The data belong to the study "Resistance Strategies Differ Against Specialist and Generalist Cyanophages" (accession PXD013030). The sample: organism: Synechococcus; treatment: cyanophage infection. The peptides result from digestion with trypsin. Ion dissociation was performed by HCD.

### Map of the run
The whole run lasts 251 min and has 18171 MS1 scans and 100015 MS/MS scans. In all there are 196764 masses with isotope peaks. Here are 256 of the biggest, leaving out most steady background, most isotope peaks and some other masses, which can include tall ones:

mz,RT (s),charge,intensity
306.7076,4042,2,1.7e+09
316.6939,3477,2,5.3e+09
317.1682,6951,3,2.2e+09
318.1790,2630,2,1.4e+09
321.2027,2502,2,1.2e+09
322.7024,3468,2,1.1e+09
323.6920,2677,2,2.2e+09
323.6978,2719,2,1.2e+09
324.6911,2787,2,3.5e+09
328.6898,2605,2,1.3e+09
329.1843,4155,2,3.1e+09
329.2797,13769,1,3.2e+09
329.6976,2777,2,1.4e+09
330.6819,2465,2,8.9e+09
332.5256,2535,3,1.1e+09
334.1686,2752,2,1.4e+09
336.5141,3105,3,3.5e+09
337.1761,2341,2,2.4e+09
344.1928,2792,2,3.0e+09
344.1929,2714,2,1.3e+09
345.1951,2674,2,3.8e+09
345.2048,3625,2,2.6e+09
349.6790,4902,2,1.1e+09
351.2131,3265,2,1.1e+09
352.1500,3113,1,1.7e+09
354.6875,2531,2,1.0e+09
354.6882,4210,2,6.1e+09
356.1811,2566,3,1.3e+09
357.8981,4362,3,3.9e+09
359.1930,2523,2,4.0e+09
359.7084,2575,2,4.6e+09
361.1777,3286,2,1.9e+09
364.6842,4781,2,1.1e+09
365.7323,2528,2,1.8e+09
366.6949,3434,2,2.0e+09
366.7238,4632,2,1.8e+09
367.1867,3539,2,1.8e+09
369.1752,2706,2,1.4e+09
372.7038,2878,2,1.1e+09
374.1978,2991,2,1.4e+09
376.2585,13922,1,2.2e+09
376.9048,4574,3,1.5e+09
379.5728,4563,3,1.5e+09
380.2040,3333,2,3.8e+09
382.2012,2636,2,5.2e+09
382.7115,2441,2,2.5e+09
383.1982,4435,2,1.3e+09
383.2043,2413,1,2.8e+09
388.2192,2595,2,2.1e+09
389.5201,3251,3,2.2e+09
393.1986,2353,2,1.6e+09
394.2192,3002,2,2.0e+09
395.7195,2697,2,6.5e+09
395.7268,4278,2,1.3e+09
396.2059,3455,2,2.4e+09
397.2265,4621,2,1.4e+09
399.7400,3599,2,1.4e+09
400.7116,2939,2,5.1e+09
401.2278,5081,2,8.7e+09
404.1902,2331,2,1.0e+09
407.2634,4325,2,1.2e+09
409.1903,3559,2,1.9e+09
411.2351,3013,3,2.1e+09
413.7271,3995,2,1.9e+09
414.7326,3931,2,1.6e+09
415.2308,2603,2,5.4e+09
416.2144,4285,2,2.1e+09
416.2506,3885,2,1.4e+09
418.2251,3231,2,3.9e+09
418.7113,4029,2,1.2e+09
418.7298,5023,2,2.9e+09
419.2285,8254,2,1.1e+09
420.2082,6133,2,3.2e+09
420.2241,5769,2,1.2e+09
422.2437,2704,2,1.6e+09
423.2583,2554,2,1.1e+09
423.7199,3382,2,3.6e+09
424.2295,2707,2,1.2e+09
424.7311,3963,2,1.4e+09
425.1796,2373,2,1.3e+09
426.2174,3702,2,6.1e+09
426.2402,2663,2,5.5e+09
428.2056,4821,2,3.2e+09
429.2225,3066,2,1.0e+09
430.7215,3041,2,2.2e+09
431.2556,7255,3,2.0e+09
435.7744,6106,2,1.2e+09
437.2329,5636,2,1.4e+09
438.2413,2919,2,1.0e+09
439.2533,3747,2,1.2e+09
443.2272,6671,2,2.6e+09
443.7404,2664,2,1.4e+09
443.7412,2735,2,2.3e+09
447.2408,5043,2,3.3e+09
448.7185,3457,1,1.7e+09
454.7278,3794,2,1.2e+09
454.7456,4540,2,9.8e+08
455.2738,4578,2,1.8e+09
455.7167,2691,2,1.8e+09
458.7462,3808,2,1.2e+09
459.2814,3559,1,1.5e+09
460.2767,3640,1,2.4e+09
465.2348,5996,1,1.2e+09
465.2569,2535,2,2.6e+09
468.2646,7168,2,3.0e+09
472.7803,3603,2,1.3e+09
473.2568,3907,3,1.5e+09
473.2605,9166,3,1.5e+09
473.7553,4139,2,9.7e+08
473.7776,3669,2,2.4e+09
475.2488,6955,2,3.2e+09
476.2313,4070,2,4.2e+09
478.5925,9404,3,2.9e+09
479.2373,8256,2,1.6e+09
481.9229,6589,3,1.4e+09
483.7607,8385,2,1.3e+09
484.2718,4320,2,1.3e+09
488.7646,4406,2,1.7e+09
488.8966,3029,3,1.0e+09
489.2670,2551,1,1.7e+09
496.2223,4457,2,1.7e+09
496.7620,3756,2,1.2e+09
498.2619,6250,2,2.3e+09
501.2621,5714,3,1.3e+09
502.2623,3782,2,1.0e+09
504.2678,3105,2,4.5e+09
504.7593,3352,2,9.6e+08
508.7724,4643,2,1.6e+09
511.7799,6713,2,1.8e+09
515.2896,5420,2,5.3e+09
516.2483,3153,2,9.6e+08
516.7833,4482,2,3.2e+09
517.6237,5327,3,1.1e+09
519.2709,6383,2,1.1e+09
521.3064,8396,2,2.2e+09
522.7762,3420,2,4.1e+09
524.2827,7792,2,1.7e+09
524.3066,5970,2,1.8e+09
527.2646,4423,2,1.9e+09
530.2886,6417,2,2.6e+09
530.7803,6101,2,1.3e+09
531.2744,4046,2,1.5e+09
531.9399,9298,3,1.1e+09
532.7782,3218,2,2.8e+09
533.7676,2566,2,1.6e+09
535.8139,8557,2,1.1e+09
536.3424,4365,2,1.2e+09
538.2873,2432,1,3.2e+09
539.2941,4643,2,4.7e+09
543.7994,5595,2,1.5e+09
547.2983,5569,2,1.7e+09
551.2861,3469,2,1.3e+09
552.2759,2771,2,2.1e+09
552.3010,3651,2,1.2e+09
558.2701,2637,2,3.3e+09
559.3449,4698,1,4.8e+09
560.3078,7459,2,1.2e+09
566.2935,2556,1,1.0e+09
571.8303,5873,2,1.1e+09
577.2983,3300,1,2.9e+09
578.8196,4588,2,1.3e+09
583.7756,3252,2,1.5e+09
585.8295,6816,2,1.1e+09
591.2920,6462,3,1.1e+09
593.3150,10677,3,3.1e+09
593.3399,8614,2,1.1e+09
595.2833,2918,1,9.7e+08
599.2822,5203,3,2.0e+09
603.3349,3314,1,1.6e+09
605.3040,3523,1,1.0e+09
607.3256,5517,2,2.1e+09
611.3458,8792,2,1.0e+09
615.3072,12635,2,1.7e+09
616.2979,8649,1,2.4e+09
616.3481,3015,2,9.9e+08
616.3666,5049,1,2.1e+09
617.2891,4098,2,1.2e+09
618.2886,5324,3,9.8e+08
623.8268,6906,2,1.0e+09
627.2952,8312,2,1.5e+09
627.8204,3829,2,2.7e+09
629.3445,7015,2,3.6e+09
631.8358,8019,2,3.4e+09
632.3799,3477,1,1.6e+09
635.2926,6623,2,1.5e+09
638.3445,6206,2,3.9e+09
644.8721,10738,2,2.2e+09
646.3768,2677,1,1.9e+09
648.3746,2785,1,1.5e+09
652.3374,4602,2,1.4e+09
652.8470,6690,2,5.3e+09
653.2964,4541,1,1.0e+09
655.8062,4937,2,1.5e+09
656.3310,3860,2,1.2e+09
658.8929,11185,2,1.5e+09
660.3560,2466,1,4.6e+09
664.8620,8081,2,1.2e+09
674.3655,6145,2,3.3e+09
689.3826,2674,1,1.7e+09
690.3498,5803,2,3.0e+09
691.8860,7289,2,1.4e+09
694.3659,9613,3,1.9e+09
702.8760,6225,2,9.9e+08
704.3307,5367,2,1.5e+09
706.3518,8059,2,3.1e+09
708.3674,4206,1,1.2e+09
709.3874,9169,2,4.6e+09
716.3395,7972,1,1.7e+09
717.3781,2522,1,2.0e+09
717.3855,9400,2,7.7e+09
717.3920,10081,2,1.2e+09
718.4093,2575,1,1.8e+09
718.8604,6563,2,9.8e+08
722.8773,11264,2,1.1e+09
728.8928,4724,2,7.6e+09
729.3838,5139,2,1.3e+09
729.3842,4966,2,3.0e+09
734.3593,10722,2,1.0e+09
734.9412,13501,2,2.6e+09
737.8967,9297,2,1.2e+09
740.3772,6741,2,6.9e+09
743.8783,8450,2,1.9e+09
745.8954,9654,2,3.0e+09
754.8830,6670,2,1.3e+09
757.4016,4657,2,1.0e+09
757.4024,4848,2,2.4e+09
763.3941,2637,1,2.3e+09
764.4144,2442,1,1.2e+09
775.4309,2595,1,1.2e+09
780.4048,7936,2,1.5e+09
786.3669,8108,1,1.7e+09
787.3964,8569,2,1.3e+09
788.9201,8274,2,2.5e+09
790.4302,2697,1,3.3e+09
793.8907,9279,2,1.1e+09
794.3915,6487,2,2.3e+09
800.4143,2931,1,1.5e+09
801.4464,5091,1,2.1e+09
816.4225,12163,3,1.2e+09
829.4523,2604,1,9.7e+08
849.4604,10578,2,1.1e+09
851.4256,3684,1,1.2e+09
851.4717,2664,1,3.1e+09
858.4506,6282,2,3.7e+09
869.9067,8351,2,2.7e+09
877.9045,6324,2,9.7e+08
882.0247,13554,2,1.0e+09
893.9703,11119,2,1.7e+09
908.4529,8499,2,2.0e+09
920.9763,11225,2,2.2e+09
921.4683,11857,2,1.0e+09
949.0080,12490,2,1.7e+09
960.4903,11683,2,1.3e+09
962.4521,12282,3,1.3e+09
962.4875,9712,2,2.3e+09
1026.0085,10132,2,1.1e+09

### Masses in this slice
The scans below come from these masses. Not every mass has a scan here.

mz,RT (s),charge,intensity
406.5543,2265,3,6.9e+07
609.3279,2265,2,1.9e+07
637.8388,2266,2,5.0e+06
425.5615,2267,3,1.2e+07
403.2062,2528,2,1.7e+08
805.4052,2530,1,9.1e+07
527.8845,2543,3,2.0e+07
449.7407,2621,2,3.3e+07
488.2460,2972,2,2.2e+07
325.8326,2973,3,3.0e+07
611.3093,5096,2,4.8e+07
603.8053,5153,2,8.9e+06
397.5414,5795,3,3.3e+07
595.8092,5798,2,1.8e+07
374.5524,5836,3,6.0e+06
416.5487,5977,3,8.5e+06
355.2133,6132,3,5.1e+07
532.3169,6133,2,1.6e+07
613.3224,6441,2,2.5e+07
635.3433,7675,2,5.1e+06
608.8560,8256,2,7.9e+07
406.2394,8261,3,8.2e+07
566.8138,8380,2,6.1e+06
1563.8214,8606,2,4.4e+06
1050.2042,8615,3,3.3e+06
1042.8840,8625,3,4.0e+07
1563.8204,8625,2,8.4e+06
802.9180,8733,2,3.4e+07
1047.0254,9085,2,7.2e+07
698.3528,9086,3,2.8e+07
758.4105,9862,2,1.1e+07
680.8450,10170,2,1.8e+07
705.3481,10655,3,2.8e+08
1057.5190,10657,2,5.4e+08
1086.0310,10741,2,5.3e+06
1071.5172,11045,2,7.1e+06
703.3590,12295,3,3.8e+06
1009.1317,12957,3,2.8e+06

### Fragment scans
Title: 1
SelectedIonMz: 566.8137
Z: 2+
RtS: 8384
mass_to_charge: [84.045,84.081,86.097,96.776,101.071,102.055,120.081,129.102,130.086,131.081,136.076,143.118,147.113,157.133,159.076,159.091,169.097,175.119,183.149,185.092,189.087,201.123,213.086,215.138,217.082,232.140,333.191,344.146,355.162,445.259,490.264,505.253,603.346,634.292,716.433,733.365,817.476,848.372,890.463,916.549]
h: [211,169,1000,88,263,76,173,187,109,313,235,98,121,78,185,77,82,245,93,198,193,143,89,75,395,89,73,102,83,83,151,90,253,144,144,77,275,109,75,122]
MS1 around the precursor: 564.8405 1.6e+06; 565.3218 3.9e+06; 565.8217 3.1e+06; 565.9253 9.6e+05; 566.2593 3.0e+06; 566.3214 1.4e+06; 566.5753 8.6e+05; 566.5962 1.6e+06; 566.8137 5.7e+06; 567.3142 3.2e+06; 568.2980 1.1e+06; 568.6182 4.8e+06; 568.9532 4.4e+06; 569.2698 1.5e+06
Putative IDs:
  SEVTLLSIDR, 0.99
Peak labels: 175.119 = y1, 490.264 = y4, 603.346 = y5, 716.433 = y6, 817.476 = y7, 916.549 = y8, 217.082 = b2, 189.087 = a2, 201.123 = int(VT), 215.138 = int(TL), 84.045 = imm. E-H2O, 86.097 = imm. L/I, 102.055 = imm. E

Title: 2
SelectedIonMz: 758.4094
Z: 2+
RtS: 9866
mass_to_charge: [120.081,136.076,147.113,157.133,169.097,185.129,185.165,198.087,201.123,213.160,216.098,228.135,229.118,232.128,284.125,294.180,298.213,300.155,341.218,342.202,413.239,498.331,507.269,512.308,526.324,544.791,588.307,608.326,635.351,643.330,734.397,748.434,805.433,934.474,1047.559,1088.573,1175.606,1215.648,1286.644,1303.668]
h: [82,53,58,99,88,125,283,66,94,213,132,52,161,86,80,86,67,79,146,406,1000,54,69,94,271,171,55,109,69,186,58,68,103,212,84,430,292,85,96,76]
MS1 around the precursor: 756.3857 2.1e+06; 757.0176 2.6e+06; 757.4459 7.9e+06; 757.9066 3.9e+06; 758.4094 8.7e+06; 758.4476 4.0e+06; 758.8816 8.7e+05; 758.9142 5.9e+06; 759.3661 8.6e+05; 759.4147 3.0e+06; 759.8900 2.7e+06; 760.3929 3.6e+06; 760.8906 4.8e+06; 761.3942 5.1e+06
Putative IDs:
  LVQSPDQLNNLFK, 0.99
Peak labels: 147.113 = y1, 294.180 = y2, 635.351 = y5, 748.434 = y6, 1088.573 = y9, 544.791 = y9^2+, 1175.606 = y10, 588.307 = y10^2+, 1303.668 = y11, 213.160 = b2, 341.218 = b3, 1286.644 = y11-NH3, 643.330 = y11-H2O^2+, 185.165 = a2, 120.081 = imm. F

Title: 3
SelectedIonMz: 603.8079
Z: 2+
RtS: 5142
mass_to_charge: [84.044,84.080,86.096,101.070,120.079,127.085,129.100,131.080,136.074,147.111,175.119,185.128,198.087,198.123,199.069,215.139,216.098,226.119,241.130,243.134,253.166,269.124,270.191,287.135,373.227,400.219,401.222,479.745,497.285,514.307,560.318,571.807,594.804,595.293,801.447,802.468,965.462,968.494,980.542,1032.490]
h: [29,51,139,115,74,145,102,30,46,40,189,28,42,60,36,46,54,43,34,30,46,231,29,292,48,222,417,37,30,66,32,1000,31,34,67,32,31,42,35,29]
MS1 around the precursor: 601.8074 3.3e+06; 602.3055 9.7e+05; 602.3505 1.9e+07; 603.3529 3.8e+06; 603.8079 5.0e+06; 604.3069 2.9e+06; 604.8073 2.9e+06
Putative IDs:
  LRAPM[+15.9949]FNADR, 0.60
  another sequence or form, 0.40
Peak labels: 175.119 = y1, 270.191 = b2, 1032.490 = b9, 253.166 = b2-NH3, 968.494 = b9-CH4SO, 571.807 = precursor-CH4SO^2+, 594.804 = precursor-H2O^2+, 595.293 = precursor-NH3^2+, 86.096 = imm. L/I, 120.079 = imm. F

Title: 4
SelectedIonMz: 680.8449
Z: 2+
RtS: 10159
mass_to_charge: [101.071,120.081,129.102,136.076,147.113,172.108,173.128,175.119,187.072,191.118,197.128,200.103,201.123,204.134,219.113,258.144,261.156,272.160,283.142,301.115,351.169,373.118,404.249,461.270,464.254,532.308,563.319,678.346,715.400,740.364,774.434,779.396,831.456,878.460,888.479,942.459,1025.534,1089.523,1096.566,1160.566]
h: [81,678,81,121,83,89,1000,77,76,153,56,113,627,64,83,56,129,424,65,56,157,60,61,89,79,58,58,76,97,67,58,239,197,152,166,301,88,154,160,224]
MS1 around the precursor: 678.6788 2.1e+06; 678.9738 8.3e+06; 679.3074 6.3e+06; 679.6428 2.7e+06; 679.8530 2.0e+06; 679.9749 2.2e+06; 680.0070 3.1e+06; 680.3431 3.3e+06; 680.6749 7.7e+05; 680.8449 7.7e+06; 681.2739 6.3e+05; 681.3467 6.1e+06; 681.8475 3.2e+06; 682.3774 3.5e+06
Putative IDs:
  SIAFYTDVLGM[+15.9949]K, 0.99
Peak labels: 147.113 = y1, 351.169 = y3, 464.254 = y4, 563.319 = y5, 678.346 = y6, 779.396 = y7, 942.459 = y8, 1089.523 = y9, 1160.566 = y10, 201.123 = b2, 272.160 = b3, 129.102 = y1-H2O, 715.400 = y7-CH4SO, 878.460 = y8-CH4SO, 1025.534 = y9-CH4SO, 1096.566 = y10-CH4SO, 173.128 = a2, 191.118 = int(AF-CO), 219.113 = int(AF), 120.081 = imm. F, 136.076 = imm. Y

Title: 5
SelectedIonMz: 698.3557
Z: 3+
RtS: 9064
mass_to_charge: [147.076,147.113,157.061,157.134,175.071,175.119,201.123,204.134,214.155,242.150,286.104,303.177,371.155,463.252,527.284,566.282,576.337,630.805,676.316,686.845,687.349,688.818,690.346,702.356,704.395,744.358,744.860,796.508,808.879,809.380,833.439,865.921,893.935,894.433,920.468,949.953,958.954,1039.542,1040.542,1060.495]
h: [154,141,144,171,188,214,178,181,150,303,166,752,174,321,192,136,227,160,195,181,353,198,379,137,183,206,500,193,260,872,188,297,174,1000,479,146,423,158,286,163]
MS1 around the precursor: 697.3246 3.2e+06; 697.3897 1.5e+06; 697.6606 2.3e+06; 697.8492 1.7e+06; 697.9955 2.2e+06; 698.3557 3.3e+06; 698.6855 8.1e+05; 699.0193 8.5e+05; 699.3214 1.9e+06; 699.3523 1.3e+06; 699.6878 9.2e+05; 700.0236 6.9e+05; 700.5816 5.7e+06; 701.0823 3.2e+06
Putative IDs:
  LGEQVYPASDLSEQISTAGK, 0.90
Peak labels: 147.113 = y1, 204.134 = y2, 463.252 = y5, 576.337 = y6, 704.395 = y7, 833.439 = y8, 920.468 = y9, 702.356 = y14^2+, 527.284 = b5, 690.346 = b6, 1060.495 = b10, 566.282 = y11-NH3^2+, 371.155 = int(PASD)

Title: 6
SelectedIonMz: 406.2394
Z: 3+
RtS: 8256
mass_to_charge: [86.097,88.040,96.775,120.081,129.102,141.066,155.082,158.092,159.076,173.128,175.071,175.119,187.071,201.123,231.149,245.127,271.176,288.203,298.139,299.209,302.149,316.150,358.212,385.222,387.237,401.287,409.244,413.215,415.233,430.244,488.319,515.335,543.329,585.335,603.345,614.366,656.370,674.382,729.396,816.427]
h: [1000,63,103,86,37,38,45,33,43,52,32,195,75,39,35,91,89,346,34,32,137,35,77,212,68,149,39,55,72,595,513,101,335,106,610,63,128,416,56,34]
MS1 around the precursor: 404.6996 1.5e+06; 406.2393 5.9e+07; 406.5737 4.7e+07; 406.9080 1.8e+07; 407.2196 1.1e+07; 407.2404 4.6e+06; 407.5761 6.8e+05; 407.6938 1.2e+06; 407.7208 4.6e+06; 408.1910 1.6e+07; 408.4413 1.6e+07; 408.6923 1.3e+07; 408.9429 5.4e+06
Putative IDs:
  KGPFIADSLLR, 0.99
Peak labels: 175.119 = y1, 288.203 = y2, 401.287 = y3, 488.319 = y4, 603.345 = y5, 674.382 = y6, 430.244 = b4, 543.329 = b5, 614.366 = b6, 729.396 = b7, 816.427 = b8, 158.092 = y1-NH3, 271.176 = y2-NH3, 585.335 = y5-H2O, 656.370 = y6-H2O, 413.215 = b4-NH3, 515.335 = a5, 155.082 = int(GP), 159.076 = int(AD-CO), 173.128 = int(SL-CO), 187.071 = int(AD), 201.123 = int(SL), 245.127 = int(PF), 298.139 = int(DSL-H2O), 302.149 = int(GPF), 316.150 = int(DSL), 358.212 = int(PFI), 415.233 = int(GPFI), 86.097 = imm. L/I, 88.040 = imm. D, 120.081 = imm. F

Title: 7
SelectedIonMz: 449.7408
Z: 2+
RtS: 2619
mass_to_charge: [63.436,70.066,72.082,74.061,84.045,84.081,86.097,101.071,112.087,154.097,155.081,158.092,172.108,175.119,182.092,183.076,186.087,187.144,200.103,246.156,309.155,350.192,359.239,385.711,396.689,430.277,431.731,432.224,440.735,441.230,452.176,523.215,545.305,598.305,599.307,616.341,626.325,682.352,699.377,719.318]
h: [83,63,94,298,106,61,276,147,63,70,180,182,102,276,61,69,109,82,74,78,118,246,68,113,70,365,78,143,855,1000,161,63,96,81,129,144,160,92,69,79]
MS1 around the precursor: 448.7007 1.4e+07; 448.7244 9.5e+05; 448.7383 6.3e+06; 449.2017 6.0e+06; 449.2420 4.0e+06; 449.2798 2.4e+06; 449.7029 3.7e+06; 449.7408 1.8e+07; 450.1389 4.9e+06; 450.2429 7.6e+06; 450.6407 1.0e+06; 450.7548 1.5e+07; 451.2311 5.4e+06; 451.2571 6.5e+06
Putative IDs:
  QAADQLPR, 0.75
  another sequence or form, 0.25
Peak labels: 175.119 = y1, 699.377 = y6, 350.192 = y6^2+, 385.711 = y7^2+, 200.103 = b2, 158.092 = y1-NH3, 682.352 = y6-NH3, 182.092 = b2-H2O, 183.076 = b2-NH3, 101.071 = a1, 172.108 = a2, 440.735 = precursor-H2O^2+, 441.230 = precursor-NH3^2+, 70.066 = imm. P, 84.045 = imm. Q-NH3, 86.097 = imm. L/I, 112.087 = imm. R-NH3

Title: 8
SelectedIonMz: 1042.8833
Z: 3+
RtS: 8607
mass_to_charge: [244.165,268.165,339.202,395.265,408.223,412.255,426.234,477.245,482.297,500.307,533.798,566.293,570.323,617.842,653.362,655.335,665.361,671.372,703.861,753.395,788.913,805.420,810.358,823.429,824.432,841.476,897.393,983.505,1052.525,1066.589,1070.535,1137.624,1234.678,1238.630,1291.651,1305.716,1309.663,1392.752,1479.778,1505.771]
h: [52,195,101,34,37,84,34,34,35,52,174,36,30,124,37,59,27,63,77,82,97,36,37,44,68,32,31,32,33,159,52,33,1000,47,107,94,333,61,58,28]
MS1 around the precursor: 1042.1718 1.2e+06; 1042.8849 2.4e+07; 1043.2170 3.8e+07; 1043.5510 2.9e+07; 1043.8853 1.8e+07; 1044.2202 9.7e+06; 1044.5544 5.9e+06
Putative IDs:
  ILSVSPAGEESPAAPVAASSAPAPQAVTSAPAPK, 0.99
Peak labels: 244.165 = y2, 412.255 = y4, 570.323 = y6, 671.372 = y7, 841.476 = y9, 1066.589 = y11, 533.798 = y11^2+, 1137.624 = y12, 1234.678 = y13, 617.842 = y13^2+, 1305.716 = y14, 653.362 = y14^2+, 1392.752 = y15, 1479.778 = y16, 500.307 = b5, 983.505 = b10, 1070.535 = b11, 1238.630 = b13, 1309.663 = b14, 1505.771 = b16, 395.265 = b4-H2O, 482.297 = b5-H2O, 1052.525 = b11-H2O, 1291.651 = b14-H2O, 268.165 = int(APV), 339.202 = int(AAPV), 426.234 = int(PVAAS)

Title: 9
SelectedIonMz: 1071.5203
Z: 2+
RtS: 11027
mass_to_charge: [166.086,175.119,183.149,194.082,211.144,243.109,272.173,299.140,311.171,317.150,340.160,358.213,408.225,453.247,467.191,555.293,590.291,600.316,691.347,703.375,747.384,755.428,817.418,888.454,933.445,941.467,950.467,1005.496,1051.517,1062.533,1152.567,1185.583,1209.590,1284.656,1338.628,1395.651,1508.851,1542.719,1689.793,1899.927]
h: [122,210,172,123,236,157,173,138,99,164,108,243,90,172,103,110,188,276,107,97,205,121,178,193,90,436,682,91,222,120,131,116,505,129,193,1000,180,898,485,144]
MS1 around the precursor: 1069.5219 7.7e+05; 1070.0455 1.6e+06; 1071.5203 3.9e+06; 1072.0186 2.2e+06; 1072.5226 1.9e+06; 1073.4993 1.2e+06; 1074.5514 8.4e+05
Putative IDs:
  GGQPLFFGEGTYANLS[+27.9949]QTAR, 0.55
  GGQPLFFGEGTYANLSQT[+27.9949]AR, 0.35
Peak labels under the best match: 175.119 = y1, 590.291 = y5, 703.375 = y6, 817.418 = y7, 888.454 = y8, 1051.517 = y9, 1152.567 = y10, 1209.590 = y11, 1338.628 = y12, 1395.651 = y13, 1542.719 = y14, 1689.793 = y15, 1899.927 = y17, 950.467 = y17^2+, 243.109 = b3, 340.160 = b4, 453.247 = b5, 600.316 = b6, 747.384 = b7, 933.445 = b9, 941.467 = y17-H2O^2+, 1005.496 = y18-H2O^2+, 183.149 = int(PL-CO), 211.144 = int(PL), 358.213 = int(PLF), 691.347 = int(PLFFGE)

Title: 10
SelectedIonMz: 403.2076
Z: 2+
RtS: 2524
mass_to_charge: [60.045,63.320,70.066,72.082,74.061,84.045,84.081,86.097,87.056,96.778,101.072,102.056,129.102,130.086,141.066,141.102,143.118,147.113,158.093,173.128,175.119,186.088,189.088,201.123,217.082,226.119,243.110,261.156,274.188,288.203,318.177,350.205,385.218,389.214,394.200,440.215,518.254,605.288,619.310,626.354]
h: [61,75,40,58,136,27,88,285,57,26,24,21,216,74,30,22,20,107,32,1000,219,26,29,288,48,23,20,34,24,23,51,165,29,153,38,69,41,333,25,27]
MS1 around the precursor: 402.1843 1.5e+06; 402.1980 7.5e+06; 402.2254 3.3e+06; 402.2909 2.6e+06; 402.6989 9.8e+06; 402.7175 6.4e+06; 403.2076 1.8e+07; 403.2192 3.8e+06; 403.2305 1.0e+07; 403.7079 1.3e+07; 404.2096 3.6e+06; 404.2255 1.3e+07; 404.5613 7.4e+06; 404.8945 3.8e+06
Putative IDs:
  SLSEAGNK, 0.99
Peak labels: 147.113 = y1, 261.156 = y2, 318.177 = y3, 389.214 = y4, 518.254 = y5, 605.288 = y6, 201.123 = b2, 129.102 = y1-H2O, 130.086 = y1-NH3, 60.045 = a1, 173.128 = a2, 394.200 = precursor-H2O^2+, 189.088 = int(SE-CO), 217.082 = int(SE), 243.110 = int(AGN), 84.045 = imm. E-H2O, 84.081 = imm. K-NH3, 86.097 = imm. L/I, 87.056 = imm. N, 102.056 = imm. E

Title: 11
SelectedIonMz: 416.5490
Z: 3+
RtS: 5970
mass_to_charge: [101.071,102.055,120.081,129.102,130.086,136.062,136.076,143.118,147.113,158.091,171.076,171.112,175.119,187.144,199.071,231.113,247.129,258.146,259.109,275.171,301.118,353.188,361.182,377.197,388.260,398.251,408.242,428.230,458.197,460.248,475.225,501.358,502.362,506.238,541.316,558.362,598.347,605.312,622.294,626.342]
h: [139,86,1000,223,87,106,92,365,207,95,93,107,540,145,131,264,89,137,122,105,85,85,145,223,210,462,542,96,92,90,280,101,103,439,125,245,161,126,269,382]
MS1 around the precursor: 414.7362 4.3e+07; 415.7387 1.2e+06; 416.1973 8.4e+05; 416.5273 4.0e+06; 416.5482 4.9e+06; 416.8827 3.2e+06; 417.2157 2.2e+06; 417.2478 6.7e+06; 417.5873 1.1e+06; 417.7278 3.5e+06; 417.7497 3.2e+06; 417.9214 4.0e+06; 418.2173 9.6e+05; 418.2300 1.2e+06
Putative IDs:
  [+57.0215]-LRAPMFNADR, 0.85
  another sequence or form, 0.15
Peak labels: 175.119 = y1, 361.182 = y3, 475.225 = y4, 622.294 = y5, 171.112 = b1, 398.251 = b3, 626.342 = b5, 158.091 = y1-NH3, 458.197 = y4-NH3, 143.118 = a1, 598.347 = a5, 120.081 = imm. F

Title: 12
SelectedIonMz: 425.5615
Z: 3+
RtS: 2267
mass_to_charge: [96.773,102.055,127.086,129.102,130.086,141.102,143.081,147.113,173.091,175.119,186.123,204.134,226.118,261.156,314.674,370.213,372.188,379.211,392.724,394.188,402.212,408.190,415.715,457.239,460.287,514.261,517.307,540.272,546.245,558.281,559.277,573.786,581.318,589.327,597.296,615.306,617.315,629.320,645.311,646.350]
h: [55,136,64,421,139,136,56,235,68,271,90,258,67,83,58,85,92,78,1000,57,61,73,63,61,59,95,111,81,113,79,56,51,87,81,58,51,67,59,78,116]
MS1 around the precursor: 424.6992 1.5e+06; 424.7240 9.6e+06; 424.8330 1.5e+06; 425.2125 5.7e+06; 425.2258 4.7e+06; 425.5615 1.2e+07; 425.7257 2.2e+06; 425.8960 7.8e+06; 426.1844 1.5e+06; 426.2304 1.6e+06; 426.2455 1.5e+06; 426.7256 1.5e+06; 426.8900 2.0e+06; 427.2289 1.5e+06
Putative IDs:
  KAAADTAEANK[+57.0215]K, 0.20
  KAAADTAE[+57.0215]ANKK, 0.15
  K[+57.0215]AAADTAEANKK, 0.10
  [+57.0215]-KAAADTAEANKK, 0.10
  another sequence or form, 0.45
Peak labels under the best match: 147.113 = y1, 517.307 = y4, 646.350 = y5, 573.786 = y11^2+, 457.239 = b5, 558.281 = b6, 629.320 = b7, 129.102 = y1-H2O, 130.086 = y1-NH3, 314.674 = y5-H2O^2+, 127.086 = b3-H2O^2+, 540.272 = b6-H2O, 102.055 = imm. E

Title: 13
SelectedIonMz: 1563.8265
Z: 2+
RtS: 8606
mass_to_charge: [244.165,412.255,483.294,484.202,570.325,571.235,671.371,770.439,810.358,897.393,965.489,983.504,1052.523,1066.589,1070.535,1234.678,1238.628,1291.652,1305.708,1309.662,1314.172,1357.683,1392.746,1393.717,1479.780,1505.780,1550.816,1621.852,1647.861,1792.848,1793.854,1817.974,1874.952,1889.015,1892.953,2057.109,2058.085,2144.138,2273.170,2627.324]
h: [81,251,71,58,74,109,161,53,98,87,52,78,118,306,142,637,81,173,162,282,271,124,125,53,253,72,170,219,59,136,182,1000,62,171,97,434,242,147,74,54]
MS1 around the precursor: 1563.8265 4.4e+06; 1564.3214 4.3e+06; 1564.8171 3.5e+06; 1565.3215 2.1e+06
Same neutral mass as scan 8, at another charge and at about the same time. Recurring here: scan 8's y4, y6, y7, y11, y13, y14, y15 and y16.
Putative IDs:
  ILSVSPAGEESPAAPVAASSAPAPQAVTSAPAPK, 0.99
Peak labels: 244.165 = y2, 412.255 = y4, 483.294 = y5, 570.325 = y6, 671.371 = y7, 770.439 = y8, 1066.589 = y11, 1234.678 = y13, 1305.708 = y14, 1392.746 = y15, 1479.780 = y16, 1550.816 = y17, 1621.852 = y18, 1817.974 = y20, 1889.015 = y21, 2057.109 = y23, 2144.138 = y24, 2273.170 = y25, 2627.324 = y29, 1314.172 = y29^2+, 1357.683 = y30^2+, 983.504 = b10, 1070.535 = b11, 1238.628 = b13, 1309.662 = b14, 1505.780 = b16, 1647.861 = b18, 1892.953 = b21, 965.489 = b10-H2O, 1052.523 = b11-H2O, 1291.652 = b14-H2O, 1874.952 = b21-H2O, 484.202 = int(PAGEE), 571.235 = int(PAGEES)

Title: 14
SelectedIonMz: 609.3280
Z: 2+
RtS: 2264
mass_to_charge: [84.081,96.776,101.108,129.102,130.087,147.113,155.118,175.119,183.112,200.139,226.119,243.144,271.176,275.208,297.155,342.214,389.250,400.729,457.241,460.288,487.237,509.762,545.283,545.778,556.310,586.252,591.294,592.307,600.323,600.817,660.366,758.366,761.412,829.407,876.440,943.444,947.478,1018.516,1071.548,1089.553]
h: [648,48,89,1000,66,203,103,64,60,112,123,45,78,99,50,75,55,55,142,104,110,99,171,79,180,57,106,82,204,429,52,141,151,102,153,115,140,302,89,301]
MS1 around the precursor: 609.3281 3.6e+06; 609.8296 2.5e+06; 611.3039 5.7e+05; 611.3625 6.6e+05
Putative IDs:
  KAAADTAEANKK, 0.99
Peak labels: 147.113 = y1, 275.208 = y2, 389.250 = y3, 460.288 = y4, 660.366 = y6, 761.412 = y7, 876.440 = y8, 947.478 = y9, 1018.516 = y10, 509.762 = y10^2+, 1089.553 = y11, 545.283 = y11^2+, 200.139 = b2, 271.176 = b3, 342.214 = b4, 457.241 = b5, 758.366 = b8, 829.407 = b9, 943.444 = b10, 1071.548 = b11, 129.102 = y1-H2O, 130.087 = y1-NH3, 183.112 = b2-NH3, 101.108 = a1, 600.323 = precursor-H2O^2+, 600.817 = precursor-NH3^2+, 243.144 = int(NK), 84.081 = imm. K-NH3

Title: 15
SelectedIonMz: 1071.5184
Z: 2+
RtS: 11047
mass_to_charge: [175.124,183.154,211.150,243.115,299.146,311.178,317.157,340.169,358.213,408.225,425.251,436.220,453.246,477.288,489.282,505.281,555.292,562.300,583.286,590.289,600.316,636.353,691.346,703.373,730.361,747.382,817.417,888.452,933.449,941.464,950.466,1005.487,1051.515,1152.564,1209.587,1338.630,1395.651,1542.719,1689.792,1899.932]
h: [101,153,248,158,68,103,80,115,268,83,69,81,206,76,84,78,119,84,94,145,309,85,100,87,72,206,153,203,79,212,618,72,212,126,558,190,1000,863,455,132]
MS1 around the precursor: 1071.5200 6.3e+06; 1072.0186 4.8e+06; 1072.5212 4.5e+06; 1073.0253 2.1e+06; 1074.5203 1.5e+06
Putative IDs:
  GGQPLFFGEGTYANLS[+27.9949]QTAR, 0.55
  GGQPLFFGEGTYANLSQT[+27.9949]AR, 0.35
  another sequence or form, 0.10
Peak labels under the best match: 590.289 = y5, 703.373 = y6, 817.417 = y7, 888.452 = y8, 1051.515 = y9, 1152.564 = y10, 1209.587 = y11, 1338.630 = y12, 1395.651 = y13, 1542.719 = y14, 1689.792 = y15, 1899.932 = y17, 950.466 = y17^2+, 453.246 = b5, 600.316 = b6, 747.382 = b7, 933.449 = b9, 941.464 = y17-H2O^2+, 1005.487 = y18-H2O^2+, 436.220 = b5-NH3, 583.286 = b6-NH3, 730.361 = b7-NH3, 425.251 = a5, 358.213 = int(PLF), 408.225 = int(LFF), 505.281 = int(PLFF), 562.300 = int(PLFFG), 691.346 = int(PLFFGE)

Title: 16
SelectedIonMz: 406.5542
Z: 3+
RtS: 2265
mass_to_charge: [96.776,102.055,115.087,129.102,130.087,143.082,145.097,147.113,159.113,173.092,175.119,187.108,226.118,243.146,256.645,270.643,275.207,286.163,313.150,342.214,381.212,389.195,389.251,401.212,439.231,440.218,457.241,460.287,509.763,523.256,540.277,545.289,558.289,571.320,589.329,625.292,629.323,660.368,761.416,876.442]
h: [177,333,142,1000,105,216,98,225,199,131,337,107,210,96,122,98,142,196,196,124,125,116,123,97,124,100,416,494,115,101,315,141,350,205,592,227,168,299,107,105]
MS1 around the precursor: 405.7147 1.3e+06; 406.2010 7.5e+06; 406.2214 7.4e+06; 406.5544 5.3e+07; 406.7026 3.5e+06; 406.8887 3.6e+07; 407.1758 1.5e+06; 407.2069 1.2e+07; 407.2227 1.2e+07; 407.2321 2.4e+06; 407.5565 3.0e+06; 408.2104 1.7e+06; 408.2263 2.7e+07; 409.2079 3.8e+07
The same neutral mass as scan 14, in a different charge state and at about the same time. The peaks in common include that scan's y1, y2, y3, y4, y6, y7, y8 and y10^2+.
Putative IDs:
  KAAADTAEANKK, 0.99
Peak labels: 147.113 = y1, 275.207 = y2, 389.251 = y3, 460.287 = y4, 589.329 = y5, 660.368 = y6, 761.416 = y7, 381.212 = y7^2+, 876.442 = y8, 509.763 = y10^2+, 342.214 = b4, 457.241 = b5, 558.289 = b6, 629.323 = b7, 129.102 = y1-H2O, 130.087 = y1-NH3, 571.320 = y5-H2O, 286.163 = y5-H2O^2+, 439.231 = b5-H2O, 440.218 = b5-NH3, 540.277 = b6-H2O, 270.643 = b6-H2O^2+, 115.087 = int(AA-CO), 143.082 = int(AA), 145.097 = int(TA-CO), 173.092 = int(TA), 243.146 = int(NK), 102.055 = imm. E

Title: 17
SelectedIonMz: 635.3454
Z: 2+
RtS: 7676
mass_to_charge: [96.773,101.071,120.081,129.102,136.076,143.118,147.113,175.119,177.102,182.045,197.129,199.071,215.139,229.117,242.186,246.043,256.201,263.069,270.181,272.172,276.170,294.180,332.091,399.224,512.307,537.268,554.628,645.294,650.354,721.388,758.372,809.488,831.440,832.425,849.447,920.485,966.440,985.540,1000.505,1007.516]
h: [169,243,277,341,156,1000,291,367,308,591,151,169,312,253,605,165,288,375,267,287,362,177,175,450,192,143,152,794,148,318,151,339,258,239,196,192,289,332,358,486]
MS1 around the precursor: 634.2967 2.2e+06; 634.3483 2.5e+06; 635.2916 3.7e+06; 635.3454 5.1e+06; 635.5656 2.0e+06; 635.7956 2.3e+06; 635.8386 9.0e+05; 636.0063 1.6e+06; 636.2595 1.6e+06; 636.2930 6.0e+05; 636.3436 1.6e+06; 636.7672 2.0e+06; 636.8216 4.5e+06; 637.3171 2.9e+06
Putative IDs:
  [+57.0215]-LVELIPGSNDR, 0.70
  another sequence or form, 0.30
Peak labels: 175.119 = y1, 645.294 = y6, 758.372 = y7, 1000.505 = y9, 270.181 = b2, 399.224 = b3, 512.307 = b4, 143.118 = a1, 242.186 = a2

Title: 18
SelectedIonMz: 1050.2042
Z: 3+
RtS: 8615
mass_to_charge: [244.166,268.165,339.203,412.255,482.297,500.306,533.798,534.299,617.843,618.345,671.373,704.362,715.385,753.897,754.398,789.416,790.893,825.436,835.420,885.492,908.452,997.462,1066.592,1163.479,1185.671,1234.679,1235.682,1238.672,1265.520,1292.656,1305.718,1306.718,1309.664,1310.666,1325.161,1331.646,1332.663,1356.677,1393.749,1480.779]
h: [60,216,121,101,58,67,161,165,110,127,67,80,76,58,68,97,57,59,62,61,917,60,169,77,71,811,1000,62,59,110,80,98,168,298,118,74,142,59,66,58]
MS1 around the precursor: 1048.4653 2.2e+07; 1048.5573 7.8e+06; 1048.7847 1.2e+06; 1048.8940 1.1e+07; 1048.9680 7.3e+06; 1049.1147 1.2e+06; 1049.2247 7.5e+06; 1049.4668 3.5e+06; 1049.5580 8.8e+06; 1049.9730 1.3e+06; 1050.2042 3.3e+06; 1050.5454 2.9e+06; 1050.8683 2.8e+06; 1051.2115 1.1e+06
Putative IDs:
  ILSVSPAGEESPAAPVAASSAPAPQAVTSAPAPK with a sodium ion in place of a proton (+21.982 Da) (unlocalised), 0.40
  another sequence or form, 0.60
Peak labels: 244.166 = y2, 412.255 = y4, 671.373 = y7, 1066.592 = y11, 533.798 = y11^2+, 1234.679 = y13, 617.843 = y13^2+, 1305.718 = y14, 1325.161 = y29^2+, 500.306 = b5, 1331.646 = b14, 482.297 = b5-H2O, 268.165 = int(APV), 339.203 = int(AAPV), 534.299 = y11^2+ isotope, 618.345 = y13^2+ isotope, 1235.682 = y13 isotope, 1306.718 = y14 isotope

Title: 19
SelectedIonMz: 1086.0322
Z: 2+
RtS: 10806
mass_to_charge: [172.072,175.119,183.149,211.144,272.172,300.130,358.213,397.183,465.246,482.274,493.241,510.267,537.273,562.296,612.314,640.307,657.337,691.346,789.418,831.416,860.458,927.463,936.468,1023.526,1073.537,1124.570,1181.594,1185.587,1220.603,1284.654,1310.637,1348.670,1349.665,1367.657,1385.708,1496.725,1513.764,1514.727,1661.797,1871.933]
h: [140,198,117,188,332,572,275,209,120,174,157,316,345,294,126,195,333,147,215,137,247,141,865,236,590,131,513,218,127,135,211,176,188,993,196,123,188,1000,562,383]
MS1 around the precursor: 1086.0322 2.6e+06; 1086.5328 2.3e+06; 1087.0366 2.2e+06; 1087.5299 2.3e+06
Putative IDs:
  [+57.0215]-GGQPLFFGEGTYANLSQTAR, 0.70
  another sequence or form, 0.30
Peak labels: 175.119 = y1, 562.296 = y5, 789.418 = y7, 860.458 = y8, 1023.526 = y9, 1124.570 = y10, 1181.594 = y11, 1310.637 = y12, 1367.657 = y13, 1514.727 = y14, 1661.797 = y15, 1871.933 = y17, 936.468 = y17^2+, 172.072 = b2, 300.130 = b3, 397.183 = b4, 510.267 = b5, 657.337 = b6, 1496.725 = y14-H2O, 927.463 = y17-H2O^2+, 493.241 = b5-NH3, 640.307 = b6-NH3, 482.274 = a5, 183.149 = int(PL-CO), 211.144 = int(PL), 358.213 = int(PLF), 465.246 = int(LFFG), 691.346 = int(PLFFGE)

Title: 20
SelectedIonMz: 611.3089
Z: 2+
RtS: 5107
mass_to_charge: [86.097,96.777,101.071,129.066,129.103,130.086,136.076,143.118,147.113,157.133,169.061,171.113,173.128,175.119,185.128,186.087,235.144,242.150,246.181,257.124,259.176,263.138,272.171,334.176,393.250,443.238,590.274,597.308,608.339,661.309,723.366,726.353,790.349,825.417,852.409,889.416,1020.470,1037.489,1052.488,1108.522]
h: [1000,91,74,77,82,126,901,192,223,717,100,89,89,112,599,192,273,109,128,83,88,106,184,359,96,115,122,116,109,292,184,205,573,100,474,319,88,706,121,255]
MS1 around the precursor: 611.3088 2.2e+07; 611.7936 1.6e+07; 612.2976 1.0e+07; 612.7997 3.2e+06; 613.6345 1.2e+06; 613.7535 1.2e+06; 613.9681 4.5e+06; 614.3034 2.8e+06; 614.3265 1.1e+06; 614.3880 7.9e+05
Putative IDs:
  LAGQEDNTFVK, 0.99
Peak labels: 147.113 = y1, 246.181 = y2, 393.250 = y3, 608.339 = y5, 723.366 = y6, 852.409 = y7, 1037.489 = y9, 1108.522 = y10, 185.128 = b2, 242.150 = b3, 129.103 = y1-H2O, 130.086 = y1-NH3, 1020.470 = y9-NH3, 157.133 = a2, 129.066 = int(AG), 186.087 = int(GQ), 257.124 = int(AGQ), 86.097 = imm. L/I, 101.071 = imm. Q
Probably mixed in: GLYVEAM[+15.9949]GNPR, charge 2, m/z 611.80; its peaks: 171.113 = b2, 175.119 = y1, 272.171 = y2, 334.176 = b3, 443.238 = y4, 590.274 = y5, 661.309 = y6, 790.349 = y7, 889.416 = y8, 1052.488 = y9

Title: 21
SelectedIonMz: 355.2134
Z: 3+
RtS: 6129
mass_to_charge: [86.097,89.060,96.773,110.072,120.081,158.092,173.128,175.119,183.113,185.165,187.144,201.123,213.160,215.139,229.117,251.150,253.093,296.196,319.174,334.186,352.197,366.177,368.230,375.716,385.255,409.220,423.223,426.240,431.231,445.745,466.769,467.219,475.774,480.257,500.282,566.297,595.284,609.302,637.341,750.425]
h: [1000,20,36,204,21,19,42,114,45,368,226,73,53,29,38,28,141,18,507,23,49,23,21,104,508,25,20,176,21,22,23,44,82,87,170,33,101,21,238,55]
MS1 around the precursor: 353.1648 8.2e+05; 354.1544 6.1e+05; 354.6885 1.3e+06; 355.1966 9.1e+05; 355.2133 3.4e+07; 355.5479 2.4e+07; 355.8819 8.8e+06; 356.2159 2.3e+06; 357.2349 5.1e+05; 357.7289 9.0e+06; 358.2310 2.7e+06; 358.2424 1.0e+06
Putative IDs:
  LVTLHDPIR, 0.99
Peak labels: 175.119 = y1, 385.255 = y3, 500.282 = y4, 637.341 = y5, 319.174 = y5^2+, 750.425 = y6, 375.716 = y6^2+, 426.240 = y7^2+, 475.774 = y8^2+, 213.160 = b2, 158.092 = y1-NH3, 368.230 = y3-NH3, 466.769 = y8-H2O^2+, 296.196 = b3-H2O, 185.165 = a2, 173.128 = int(VT-CO), 183.113 = int(VT-H2O), 187.144 = int(TL-CO), 201.123 = int(VT), 215.139 = int(TL), 251.150 = int(LH), 253.093 = int(HD), 334.186 = int(TLH-H2O), 352.197 = int(TLH), 366.177 = int(LHD), 86.097 = imm. L/I, 110.072 = imm. H

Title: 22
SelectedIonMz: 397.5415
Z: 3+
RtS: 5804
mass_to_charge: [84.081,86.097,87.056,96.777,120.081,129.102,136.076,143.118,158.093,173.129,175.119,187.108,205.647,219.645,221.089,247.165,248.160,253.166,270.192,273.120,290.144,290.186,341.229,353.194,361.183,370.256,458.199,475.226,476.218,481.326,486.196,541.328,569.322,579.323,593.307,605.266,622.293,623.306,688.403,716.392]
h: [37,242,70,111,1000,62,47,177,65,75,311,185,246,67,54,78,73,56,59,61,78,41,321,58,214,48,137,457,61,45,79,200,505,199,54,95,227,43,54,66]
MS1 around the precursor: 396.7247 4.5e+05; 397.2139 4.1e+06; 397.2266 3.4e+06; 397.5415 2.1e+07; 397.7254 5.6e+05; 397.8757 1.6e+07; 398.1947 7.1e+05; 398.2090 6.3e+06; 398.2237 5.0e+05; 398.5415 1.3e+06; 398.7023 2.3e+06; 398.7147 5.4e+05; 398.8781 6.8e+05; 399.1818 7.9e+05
Relative to scan 11, this peptide measures about 57.02 Da lighter. Shared peaks include scan 11's y1, y3, y4 and y5. Moved by the same mass: that scan's b3 to 341.229, b5 to 569.322.
Putative IDs:
  LRAPMFNADR, 0.99
Peak labels: 175.119 = y1, 290.144 = y2, 361.183 = y3, 475.226 = y4, 622.293 = y5, 270.192 = b2, 341.229 = b3, 219.645 = b4^2+, 569.322 = b5, 716.392 = b6, 158.093 = y1-NH3, 273.120 = y2-NH3, 458.199 = y4-NH3, 605.266 = y5-NH3, 253.166 = b2-NH3, 541.328 = a5, 86.097 = imm. L/I, 87.056 = imm. N, 120.081 = imm. F

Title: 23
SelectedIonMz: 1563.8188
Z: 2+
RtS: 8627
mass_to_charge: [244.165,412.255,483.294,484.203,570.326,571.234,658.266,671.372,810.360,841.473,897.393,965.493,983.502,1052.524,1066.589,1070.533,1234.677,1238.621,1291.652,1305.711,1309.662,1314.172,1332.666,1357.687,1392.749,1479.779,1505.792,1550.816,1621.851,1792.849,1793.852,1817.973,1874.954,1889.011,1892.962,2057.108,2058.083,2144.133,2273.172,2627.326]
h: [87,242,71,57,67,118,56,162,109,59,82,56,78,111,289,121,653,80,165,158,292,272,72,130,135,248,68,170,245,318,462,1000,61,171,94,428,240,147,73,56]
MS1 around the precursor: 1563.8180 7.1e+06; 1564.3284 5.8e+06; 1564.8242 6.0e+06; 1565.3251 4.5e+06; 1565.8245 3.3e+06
The same neutral mass as scan 8, in a different charge state and at about the same time. The peaks in common include that scan's y6, y7, y9, y11, y13, y14, y15 and y16.
Putative IDs:
  ILSVSPAGEESPAAPVAASSAPAPQAVTSAPAPK, 0.99
Peak labels: 244.165 = y2, 412.255 = y4, 483.294 = y5, 570.326 = y6, 671.372 = y7, 841.473 = y9, 1066.589 = y11, 1234.677 = y13, 1305.711 = y14, 1392.749 = y15, 1479.779 = y16, 1550.816 = y17, 1621.851 = y18, 1817.973 = y20, 1889.011 = y21, 2057.108 = y23, 2144.133 = y24, 2273.172 = y25, 2627.326 = y29, 1314.172 = y29^2+, 1357.687 = y30^2+, 983.502 = b10, 1070.533 = b11, 1238.621 = b13, 1309.662 = b14, 1505.792 = b16, 1892.962 = b21, 965.493 = b10-H2O, 1052.524 = b11-H2O, 1291.652 = b14-H2O, 1874.954 = b21-H2O, 484.203 = int(PAGEE), 571.234 = int(PAGEES)

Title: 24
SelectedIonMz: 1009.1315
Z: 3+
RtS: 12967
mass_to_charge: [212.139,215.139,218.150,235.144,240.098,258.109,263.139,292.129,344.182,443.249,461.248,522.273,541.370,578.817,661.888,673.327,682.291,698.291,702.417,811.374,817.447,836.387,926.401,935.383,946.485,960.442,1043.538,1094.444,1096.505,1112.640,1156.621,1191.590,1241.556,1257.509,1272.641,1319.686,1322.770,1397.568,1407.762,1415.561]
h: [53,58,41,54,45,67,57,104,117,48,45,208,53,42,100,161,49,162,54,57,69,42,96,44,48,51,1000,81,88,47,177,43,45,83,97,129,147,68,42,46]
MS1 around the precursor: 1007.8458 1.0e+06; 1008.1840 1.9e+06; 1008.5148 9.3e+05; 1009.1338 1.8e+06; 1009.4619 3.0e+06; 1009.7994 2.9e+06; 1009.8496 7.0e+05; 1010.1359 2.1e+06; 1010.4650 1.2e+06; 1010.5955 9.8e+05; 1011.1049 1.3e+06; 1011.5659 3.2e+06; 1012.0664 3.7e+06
Putative IDs:
  VYAGDEAC[+57.0215]DLYGTYQYLPEDTLEAIR, 0.90
Peak labels: 702.417 = y6, 817.447 = y7, 946.485 = y8, 1043.538 = y9, 522.273 = y9^2+, 1156.621 = y10, 578.817 = y10^2+, 1319.686 = y11, 263.139 = b2, 1094.444 = b10, 1257.509 = b11, 1397.568 = b13-H2O, 235.144 = a2, 215.139 = int(TL), 292.129 = int(YQ), 344.182 = int(TLE)

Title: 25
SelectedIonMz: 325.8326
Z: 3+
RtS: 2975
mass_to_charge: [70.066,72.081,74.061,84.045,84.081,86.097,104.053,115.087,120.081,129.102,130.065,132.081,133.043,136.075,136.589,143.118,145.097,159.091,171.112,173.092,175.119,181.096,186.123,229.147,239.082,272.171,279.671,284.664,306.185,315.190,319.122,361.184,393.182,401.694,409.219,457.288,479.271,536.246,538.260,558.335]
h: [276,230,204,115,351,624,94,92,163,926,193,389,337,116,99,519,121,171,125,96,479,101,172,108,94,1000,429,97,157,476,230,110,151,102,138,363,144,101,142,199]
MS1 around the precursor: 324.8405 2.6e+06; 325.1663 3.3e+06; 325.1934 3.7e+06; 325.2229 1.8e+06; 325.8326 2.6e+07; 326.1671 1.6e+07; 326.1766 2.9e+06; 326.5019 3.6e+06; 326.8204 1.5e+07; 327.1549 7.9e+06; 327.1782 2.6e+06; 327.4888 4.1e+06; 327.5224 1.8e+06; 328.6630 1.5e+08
Putative IDs:
  C[+57.0215]WATGKPR, 0.99
Peak labels: 175.119 = y1, 272.171 = y2, 136.589 = y2^2+, 457.288 = y4, 229.147 = y4^2+, 558.335 = y5, 279.671 = y5^2+, 315.190 = y6^2+, 306.185 = y6-H2O^2+, 133.043 = a1, 319.122 = a2, 145.097 = int(AT-CO), 173.092 = int(AT), 186.123 = int(GK), 70.066 = imm. P, 74.061 = imm. T, 84.081 = imm. K-NH3, 159.091 = imm. W

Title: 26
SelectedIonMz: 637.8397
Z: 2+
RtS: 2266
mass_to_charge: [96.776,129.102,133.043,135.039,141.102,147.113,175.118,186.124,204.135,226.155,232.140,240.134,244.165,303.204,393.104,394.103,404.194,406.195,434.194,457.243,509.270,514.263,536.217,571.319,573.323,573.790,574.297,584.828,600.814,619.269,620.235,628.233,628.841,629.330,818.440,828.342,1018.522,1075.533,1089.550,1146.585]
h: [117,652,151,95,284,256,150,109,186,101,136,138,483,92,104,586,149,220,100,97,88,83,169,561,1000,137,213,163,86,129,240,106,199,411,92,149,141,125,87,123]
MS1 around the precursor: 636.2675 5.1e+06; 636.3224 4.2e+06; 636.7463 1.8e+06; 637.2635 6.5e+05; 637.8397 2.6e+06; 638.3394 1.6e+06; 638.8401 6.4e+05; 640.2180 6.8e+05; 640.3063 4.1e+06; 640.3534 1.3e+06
Putative IDs:
  KAAADTAEANK[+57.0215]K, 0.15
  KAAADTAE[+57.0215]ANKK, 0.10
  KAAADTAEANKK[+57.0215], 0.10
  another sequence or form, 0.65
Peak labels under the best match: 147.113 = y1, 818.440 = y7, 1075.533 = y10, 1146.585 = y11, 573.790 = y11^2+, 457.243 = b5, 629.330 = b7, 129.102 = y1-H2O, 406.195 = b9-H2O^2+, 628.841 = precursor-H2O^2+

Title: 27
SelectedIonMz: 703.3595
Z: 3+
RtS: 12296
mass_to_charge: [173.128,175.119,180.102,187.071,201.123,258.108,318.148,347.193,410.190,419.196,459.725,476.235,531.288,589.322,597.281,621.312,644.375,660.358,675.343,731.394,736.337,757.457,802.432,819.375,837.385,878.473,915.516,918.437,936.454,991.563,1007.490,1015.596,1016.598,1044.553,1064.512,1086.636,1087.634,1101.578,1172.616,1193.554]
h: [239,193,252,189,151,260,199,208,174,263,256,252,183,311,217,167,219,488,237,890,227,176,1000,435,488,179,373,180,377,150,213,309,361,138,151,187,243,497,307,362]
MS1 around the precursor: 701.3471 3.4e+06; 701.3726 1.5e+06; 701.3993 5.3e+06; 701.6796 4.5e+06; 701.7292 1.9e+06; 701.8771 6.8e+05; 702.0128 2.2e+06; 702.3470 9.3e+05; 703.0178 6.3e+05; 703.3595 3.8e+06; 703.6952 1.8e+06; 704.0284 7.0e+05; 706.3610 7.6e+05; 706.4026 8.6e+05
Putative IDs:
  AHNINADTVAGELAAALEAEK, 0.99
Peak labels: 347.193 = y3, 476.235 = y4, 589.322 = y5, 660.358 = y6, 731.394 = y7, 802.432 = y8, 915.516 = y9, 1044.553 = y10, 1101.578 = y11, 1172.616 = y12, 621.312 = b6, 736.337 = b7, 837.385 = b8, 419.196 = b8^2+, 936.454 = b9, 1007.490 = b10, 1064.512 = b11, 1193.554 = b12, 597.281 = b12^2+, 819.375 = b8-H2O, 410.190 = b8-H2O^2+, 918.437 = b9-H2O, 459.725 = b9-H2O^2+, 173.128 = int(TV-CO), 187.071 = int(AD), 201.123 = int(TV), 258.108 = int(AGE)

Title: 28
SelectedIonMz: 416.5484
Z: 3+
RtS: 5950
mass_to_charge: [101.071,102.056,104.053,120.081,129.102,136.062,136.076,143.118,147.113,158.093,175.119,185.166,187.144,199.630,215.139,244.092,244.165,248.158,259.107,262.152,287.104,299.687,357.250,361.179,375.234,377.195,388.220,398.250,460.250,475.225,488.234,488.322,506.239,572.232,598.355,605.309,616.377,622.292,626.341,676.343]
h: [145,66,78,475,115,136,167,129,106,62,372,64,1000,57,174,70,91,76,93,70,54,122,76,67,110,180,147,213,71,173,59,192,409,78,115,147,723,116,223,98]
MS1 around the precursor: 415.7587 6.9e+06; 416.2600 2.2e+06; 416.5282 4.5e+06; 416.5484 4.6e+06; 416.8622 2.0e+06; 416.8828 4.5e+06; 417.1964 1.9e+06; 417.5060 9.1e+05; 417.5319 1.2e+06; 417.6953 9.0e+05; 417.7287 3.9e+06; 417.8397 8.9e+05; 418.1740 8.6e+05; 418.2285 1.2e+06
Same precursor as scan 11 and at about the same time. The peaks in common include scan 11's b3, b5, y1, y3, y4 and y5.
Putative IDs:
  [+57.0215]-LRAPMFNADR, 0.65
  another sequence or form, 0.35
Peak labels: 175.119 = y1, 361.179 = y3, 475.225 = y4, 622.292 = y5, 398.250 = b3, 199.630 = b3^2+, 248.158 = b4^2+, 626.341 = b5, 158.093 = y1-NH3, 143.118 = a1, 104.053 = imm. M, 120.081 = imm. F

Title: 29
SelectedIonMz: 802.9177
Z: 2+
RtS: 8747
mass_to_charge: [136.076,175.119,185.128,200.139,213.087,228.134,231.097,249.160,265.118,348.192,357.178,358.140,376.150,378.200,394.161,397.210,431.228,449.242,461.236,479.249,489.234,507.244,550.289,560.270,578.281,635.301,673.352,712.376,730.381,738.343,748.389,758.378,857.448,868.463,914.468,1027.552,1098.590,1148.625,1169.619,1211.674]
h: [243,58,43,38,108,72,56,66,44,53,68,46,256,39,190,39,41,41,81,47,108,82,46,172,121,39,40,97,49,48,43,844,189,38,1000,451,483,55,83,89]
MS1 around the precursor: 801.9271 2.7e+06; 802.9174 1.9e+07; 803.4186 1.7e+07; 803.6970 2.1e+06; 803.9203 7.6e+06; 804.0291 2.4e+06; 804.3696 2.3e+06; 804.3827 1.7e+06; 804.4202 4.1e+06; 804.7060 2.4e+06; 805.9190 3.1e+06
Putative IDs:
  ETYIALGVPT[+27.9949]QSAAR, 0.80
  ETYIALGVPTQS[+27.9949]AAR, 0.05
Peak labels under the best match: 175.119 = y1, 758.378 = y7, 857.448 = y8, 914.468 = y9, 1027.552 = y10, 1098.590 = y11, 1211.674 = y12, 231.097 = b2, 394.161 = b3, 507.244 = b4, 578.281 = b5, 748.389 = b7, 213.087 = b2-H2O, 376.150 = b3-H2O, 489.234 = b4-H2O, 560.270 = b5-H2O, 673.352 = b6-H2O, 730.381 = b7-H2O, 479.249 = a4, 550.289 = a5, 185.128 = int(IA), 265.118 = int(TY), 348.192 = int(YIA), 378.200 = int(TYI), 449.242 = int(TYIA), 136.076 = imm. Y

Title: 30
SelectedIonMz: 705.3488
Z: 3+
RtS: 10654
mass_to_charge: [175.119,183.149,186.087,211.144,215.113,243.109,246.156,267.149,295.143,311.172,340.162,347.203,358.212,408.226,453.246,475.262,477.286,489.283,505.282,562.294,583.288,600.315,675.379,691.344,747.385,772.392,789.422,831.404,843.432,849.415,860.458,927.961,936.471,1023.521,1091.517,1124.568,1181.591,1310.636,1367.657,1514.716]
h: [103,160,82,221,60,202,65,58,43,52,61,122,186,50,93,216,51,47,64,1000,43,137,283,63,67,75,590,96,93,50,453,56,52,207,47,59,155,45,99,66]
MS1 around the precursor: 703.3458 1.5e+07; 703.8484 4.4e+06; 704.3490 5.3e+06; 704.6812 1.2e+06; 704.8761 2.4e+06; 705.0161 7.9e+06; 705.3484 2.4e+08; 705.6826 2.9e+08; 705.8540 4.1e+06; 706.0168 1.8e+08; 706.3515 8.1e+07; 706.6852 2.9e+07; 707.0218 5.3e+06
Putative IDs:
  GGQPLFFGEGTYANLSQTAR, 0.99
Peak labels: 175.119 = y1, 246.156 = y2, 347.203 = y3, 475.262 = y4, 562.294 = y5, 675.379 = y6, 789.422 = y7, 860.458 = y8, 1023.521 = y9, 1124.568 = y10, 1181.591 = y11, 1310.636 = y12, 1367.657 = y13, 1514.716 = y14, 831.404 = y15^2+, 936.471 = y17^2+, 243.109 = b3, 340.162 = b4, 453.246 = b5, 600.315 = b6, 747.385 = b7, 1091.517 = b11, 772.392 = y7-NH3, 843.432 = y8-NH3, 927.961 = y17-NH3^2+, 583.288 = b6-NH3, 215.113 = a3, 183.149 = int(PL-CO), 186.087 = int(GQ), 211.144 = int(PL), 267.149 = int(FF-CO), 295.143 = int(FF), 358.212 = int(PLF), 408.226 = int(LFF), 505.282 = int(PLFF), 691.344 = int(PLFFGE)

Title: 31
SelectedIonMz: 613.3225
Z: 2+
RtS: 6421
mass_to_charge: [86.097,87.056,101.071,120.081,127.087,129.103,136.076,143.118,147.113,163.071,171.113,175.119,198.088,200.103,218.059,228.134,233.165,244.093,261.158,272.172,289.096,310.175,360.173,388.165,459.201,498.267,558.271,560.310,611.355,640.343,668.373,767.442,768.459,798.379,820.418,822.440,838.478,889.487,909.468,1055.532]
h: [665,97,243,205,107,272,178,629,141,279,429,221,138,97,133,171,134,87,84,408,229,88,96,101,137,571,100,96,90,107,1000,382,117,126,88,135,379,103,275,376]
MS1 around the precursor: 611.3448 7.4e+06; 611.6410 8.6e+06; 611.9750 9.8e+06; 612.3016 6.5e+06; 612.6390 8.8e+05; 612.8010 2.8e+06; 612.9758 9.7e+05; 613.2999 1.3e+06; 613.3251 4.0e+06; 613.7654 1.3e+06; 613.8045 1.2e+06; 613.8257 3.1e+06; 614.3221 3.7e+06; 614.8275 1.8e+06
Putative IDs:
  AVGC[+57.0215]AVGLPEPR, 0.99
Peak labels: 175.119 = y1, 272.172 = y2, 498.267 = y4, 611.355 = y5, 668.373 = y6, 767.442 = y7, 838.478 = y8, 1055.532 = y10, 171.113 = b2, 228.134 = b3, 388.165 = b4, 459.201 = b5, 558.271 = b6, 143.118 = a2, 360.173 = a4, 218.059 = int(GC[+57.0215]), 289.096 = int(GC[+57.0215]A), 86.097 = imm. L/I

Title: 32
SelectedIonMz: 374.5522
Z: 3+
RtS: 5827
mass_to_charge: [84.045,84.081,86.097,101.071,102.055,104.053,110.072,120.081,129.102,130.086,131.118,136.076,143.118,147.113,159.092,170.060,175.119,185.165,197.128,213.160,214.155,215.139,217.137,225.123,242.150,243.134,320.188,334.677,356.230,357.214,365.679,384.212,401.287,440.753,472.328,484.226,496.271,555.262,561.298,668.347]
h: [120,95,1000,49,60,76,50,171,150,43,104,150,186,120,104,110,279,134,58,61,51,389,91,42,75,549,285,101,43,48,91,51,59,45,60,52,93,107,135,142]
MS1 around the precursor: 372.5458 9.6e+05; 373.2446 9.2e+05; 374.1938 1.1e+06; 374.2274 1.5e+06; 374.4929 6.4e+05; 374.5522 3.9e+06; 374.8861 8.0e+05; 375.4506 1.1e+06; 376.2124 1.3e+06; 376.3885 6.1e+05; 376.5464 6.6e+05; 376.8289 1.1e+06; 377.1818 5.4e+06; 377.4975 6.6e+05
Putative IDs:
  LQLVLAH[+57.0215]DR, 0.60
  LQLVLAHD[+57.0215]R, 0.15
  another sequence or form, 0.25
Peak labels under the best match: 175.119 = y1, 484.226 = y3, 555.262 = y4, 668.347 = y5, 334.677 = y5^2+, 384.212 = y6^2+, 440.753 = y7^2+, 242.150 = b2, 496.271 = y8-NH3^2+, 225.123 = b2-NH3, 214.155 = a2, 84.045 = imm. Q-NH3, 86.097 = imm. L/I, 101.071 = imm. Q, 110.072 = imm. H

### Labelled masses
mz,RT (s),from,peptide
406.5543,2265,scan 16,KAAADTAEANKK
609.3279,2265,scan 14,KAAADTAEANKK
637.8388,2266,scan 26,KAAADTAEANK[+57.0215]K (only a guess)
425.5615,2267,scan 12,KAAADTAEANK[+57.0215]K (only a guess)
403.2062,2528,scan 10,SLSEAGNK
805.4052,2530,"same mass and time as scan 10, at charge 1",SLSEAGNK
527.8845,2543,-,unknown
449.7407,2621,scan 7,QAADQLPR (uncertain)
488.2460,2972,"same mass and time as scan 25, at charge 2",C[+57.0215]WATGKPR
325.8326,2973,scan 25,C[+57.0215]WATGKPR
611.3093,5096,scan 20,LAGQEDNTFVK
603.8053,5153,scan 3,LRAPM[+15.9949]FNADR (uncertain)
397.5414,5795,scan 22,LRAPMFNADR
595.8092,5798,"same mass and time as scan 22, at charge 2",LRAPMFNADR
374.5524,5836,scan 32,LQLVLAH[+57.0215]DR (uncertain)
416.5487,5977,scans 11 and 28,[+57.0215]-LRAPMFNADR
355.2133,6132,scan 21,LVTLHDPIR
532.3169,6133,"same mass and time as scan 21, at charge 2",LVTLHDPIR
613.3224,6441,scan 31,AVGC[+57.0215]AVGLPEPR
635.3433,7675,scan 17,[+57.0215]-LVELIPGSNDR (uncertain)
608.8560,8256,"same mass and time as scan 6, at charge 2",KGPFIADSLLR
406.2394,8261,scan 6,KGPFIADSLLR
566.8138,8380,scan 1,SEVTLLSIDR
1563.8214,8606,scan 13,ILSVSPAGEESPAAPVAASSAPAPQAVTSAPAPK
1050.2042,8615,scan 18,"ILSVSPAGEESPAAPVAASSAPAPQAVTSAPAPK plus a sodium ion in place of a proton (+21.982 Da), site not determined (only a guess)"
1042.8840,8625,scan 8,ILSVSPAGEESPAAPVAASSAPAPQAVTSAPAPK
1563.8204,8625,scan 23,ILSVSPAGEESPAAPVAASSAPAPQAVTSAPAPK
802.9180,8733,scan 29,ETYIALGVPT[+27.9949]QSAAR (site uncertain)
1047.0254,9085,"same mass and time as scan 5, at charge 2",LGEQVYPASDLSEQISTAGK
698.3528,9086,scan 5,LGEQVYPASDLSEQISTAGK
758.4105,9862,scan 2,LVQSPDQLNNLFK
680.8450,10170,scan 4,SIAFYTDVLGM[+15.9949]K
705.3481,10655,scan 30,GGQPLFFGEGTYANLSQTAR
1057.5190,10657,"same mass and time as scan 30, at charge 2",GGQPLFFGEGTYANLSQTAR
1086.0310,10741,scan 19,[+57.0215]-GGQPLFFGEGTYANLSQTAR (uncertain)
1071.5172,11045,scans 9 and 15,GGQPLFFGEGTYANLS[+27.9949]QTAR (site uncertain)
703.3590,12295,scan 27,AHNINADTVAGELAAALEAEK
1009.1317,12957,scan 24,VYAGDEAC[+57.0215]DLYGTYQYLPEDTLEAIR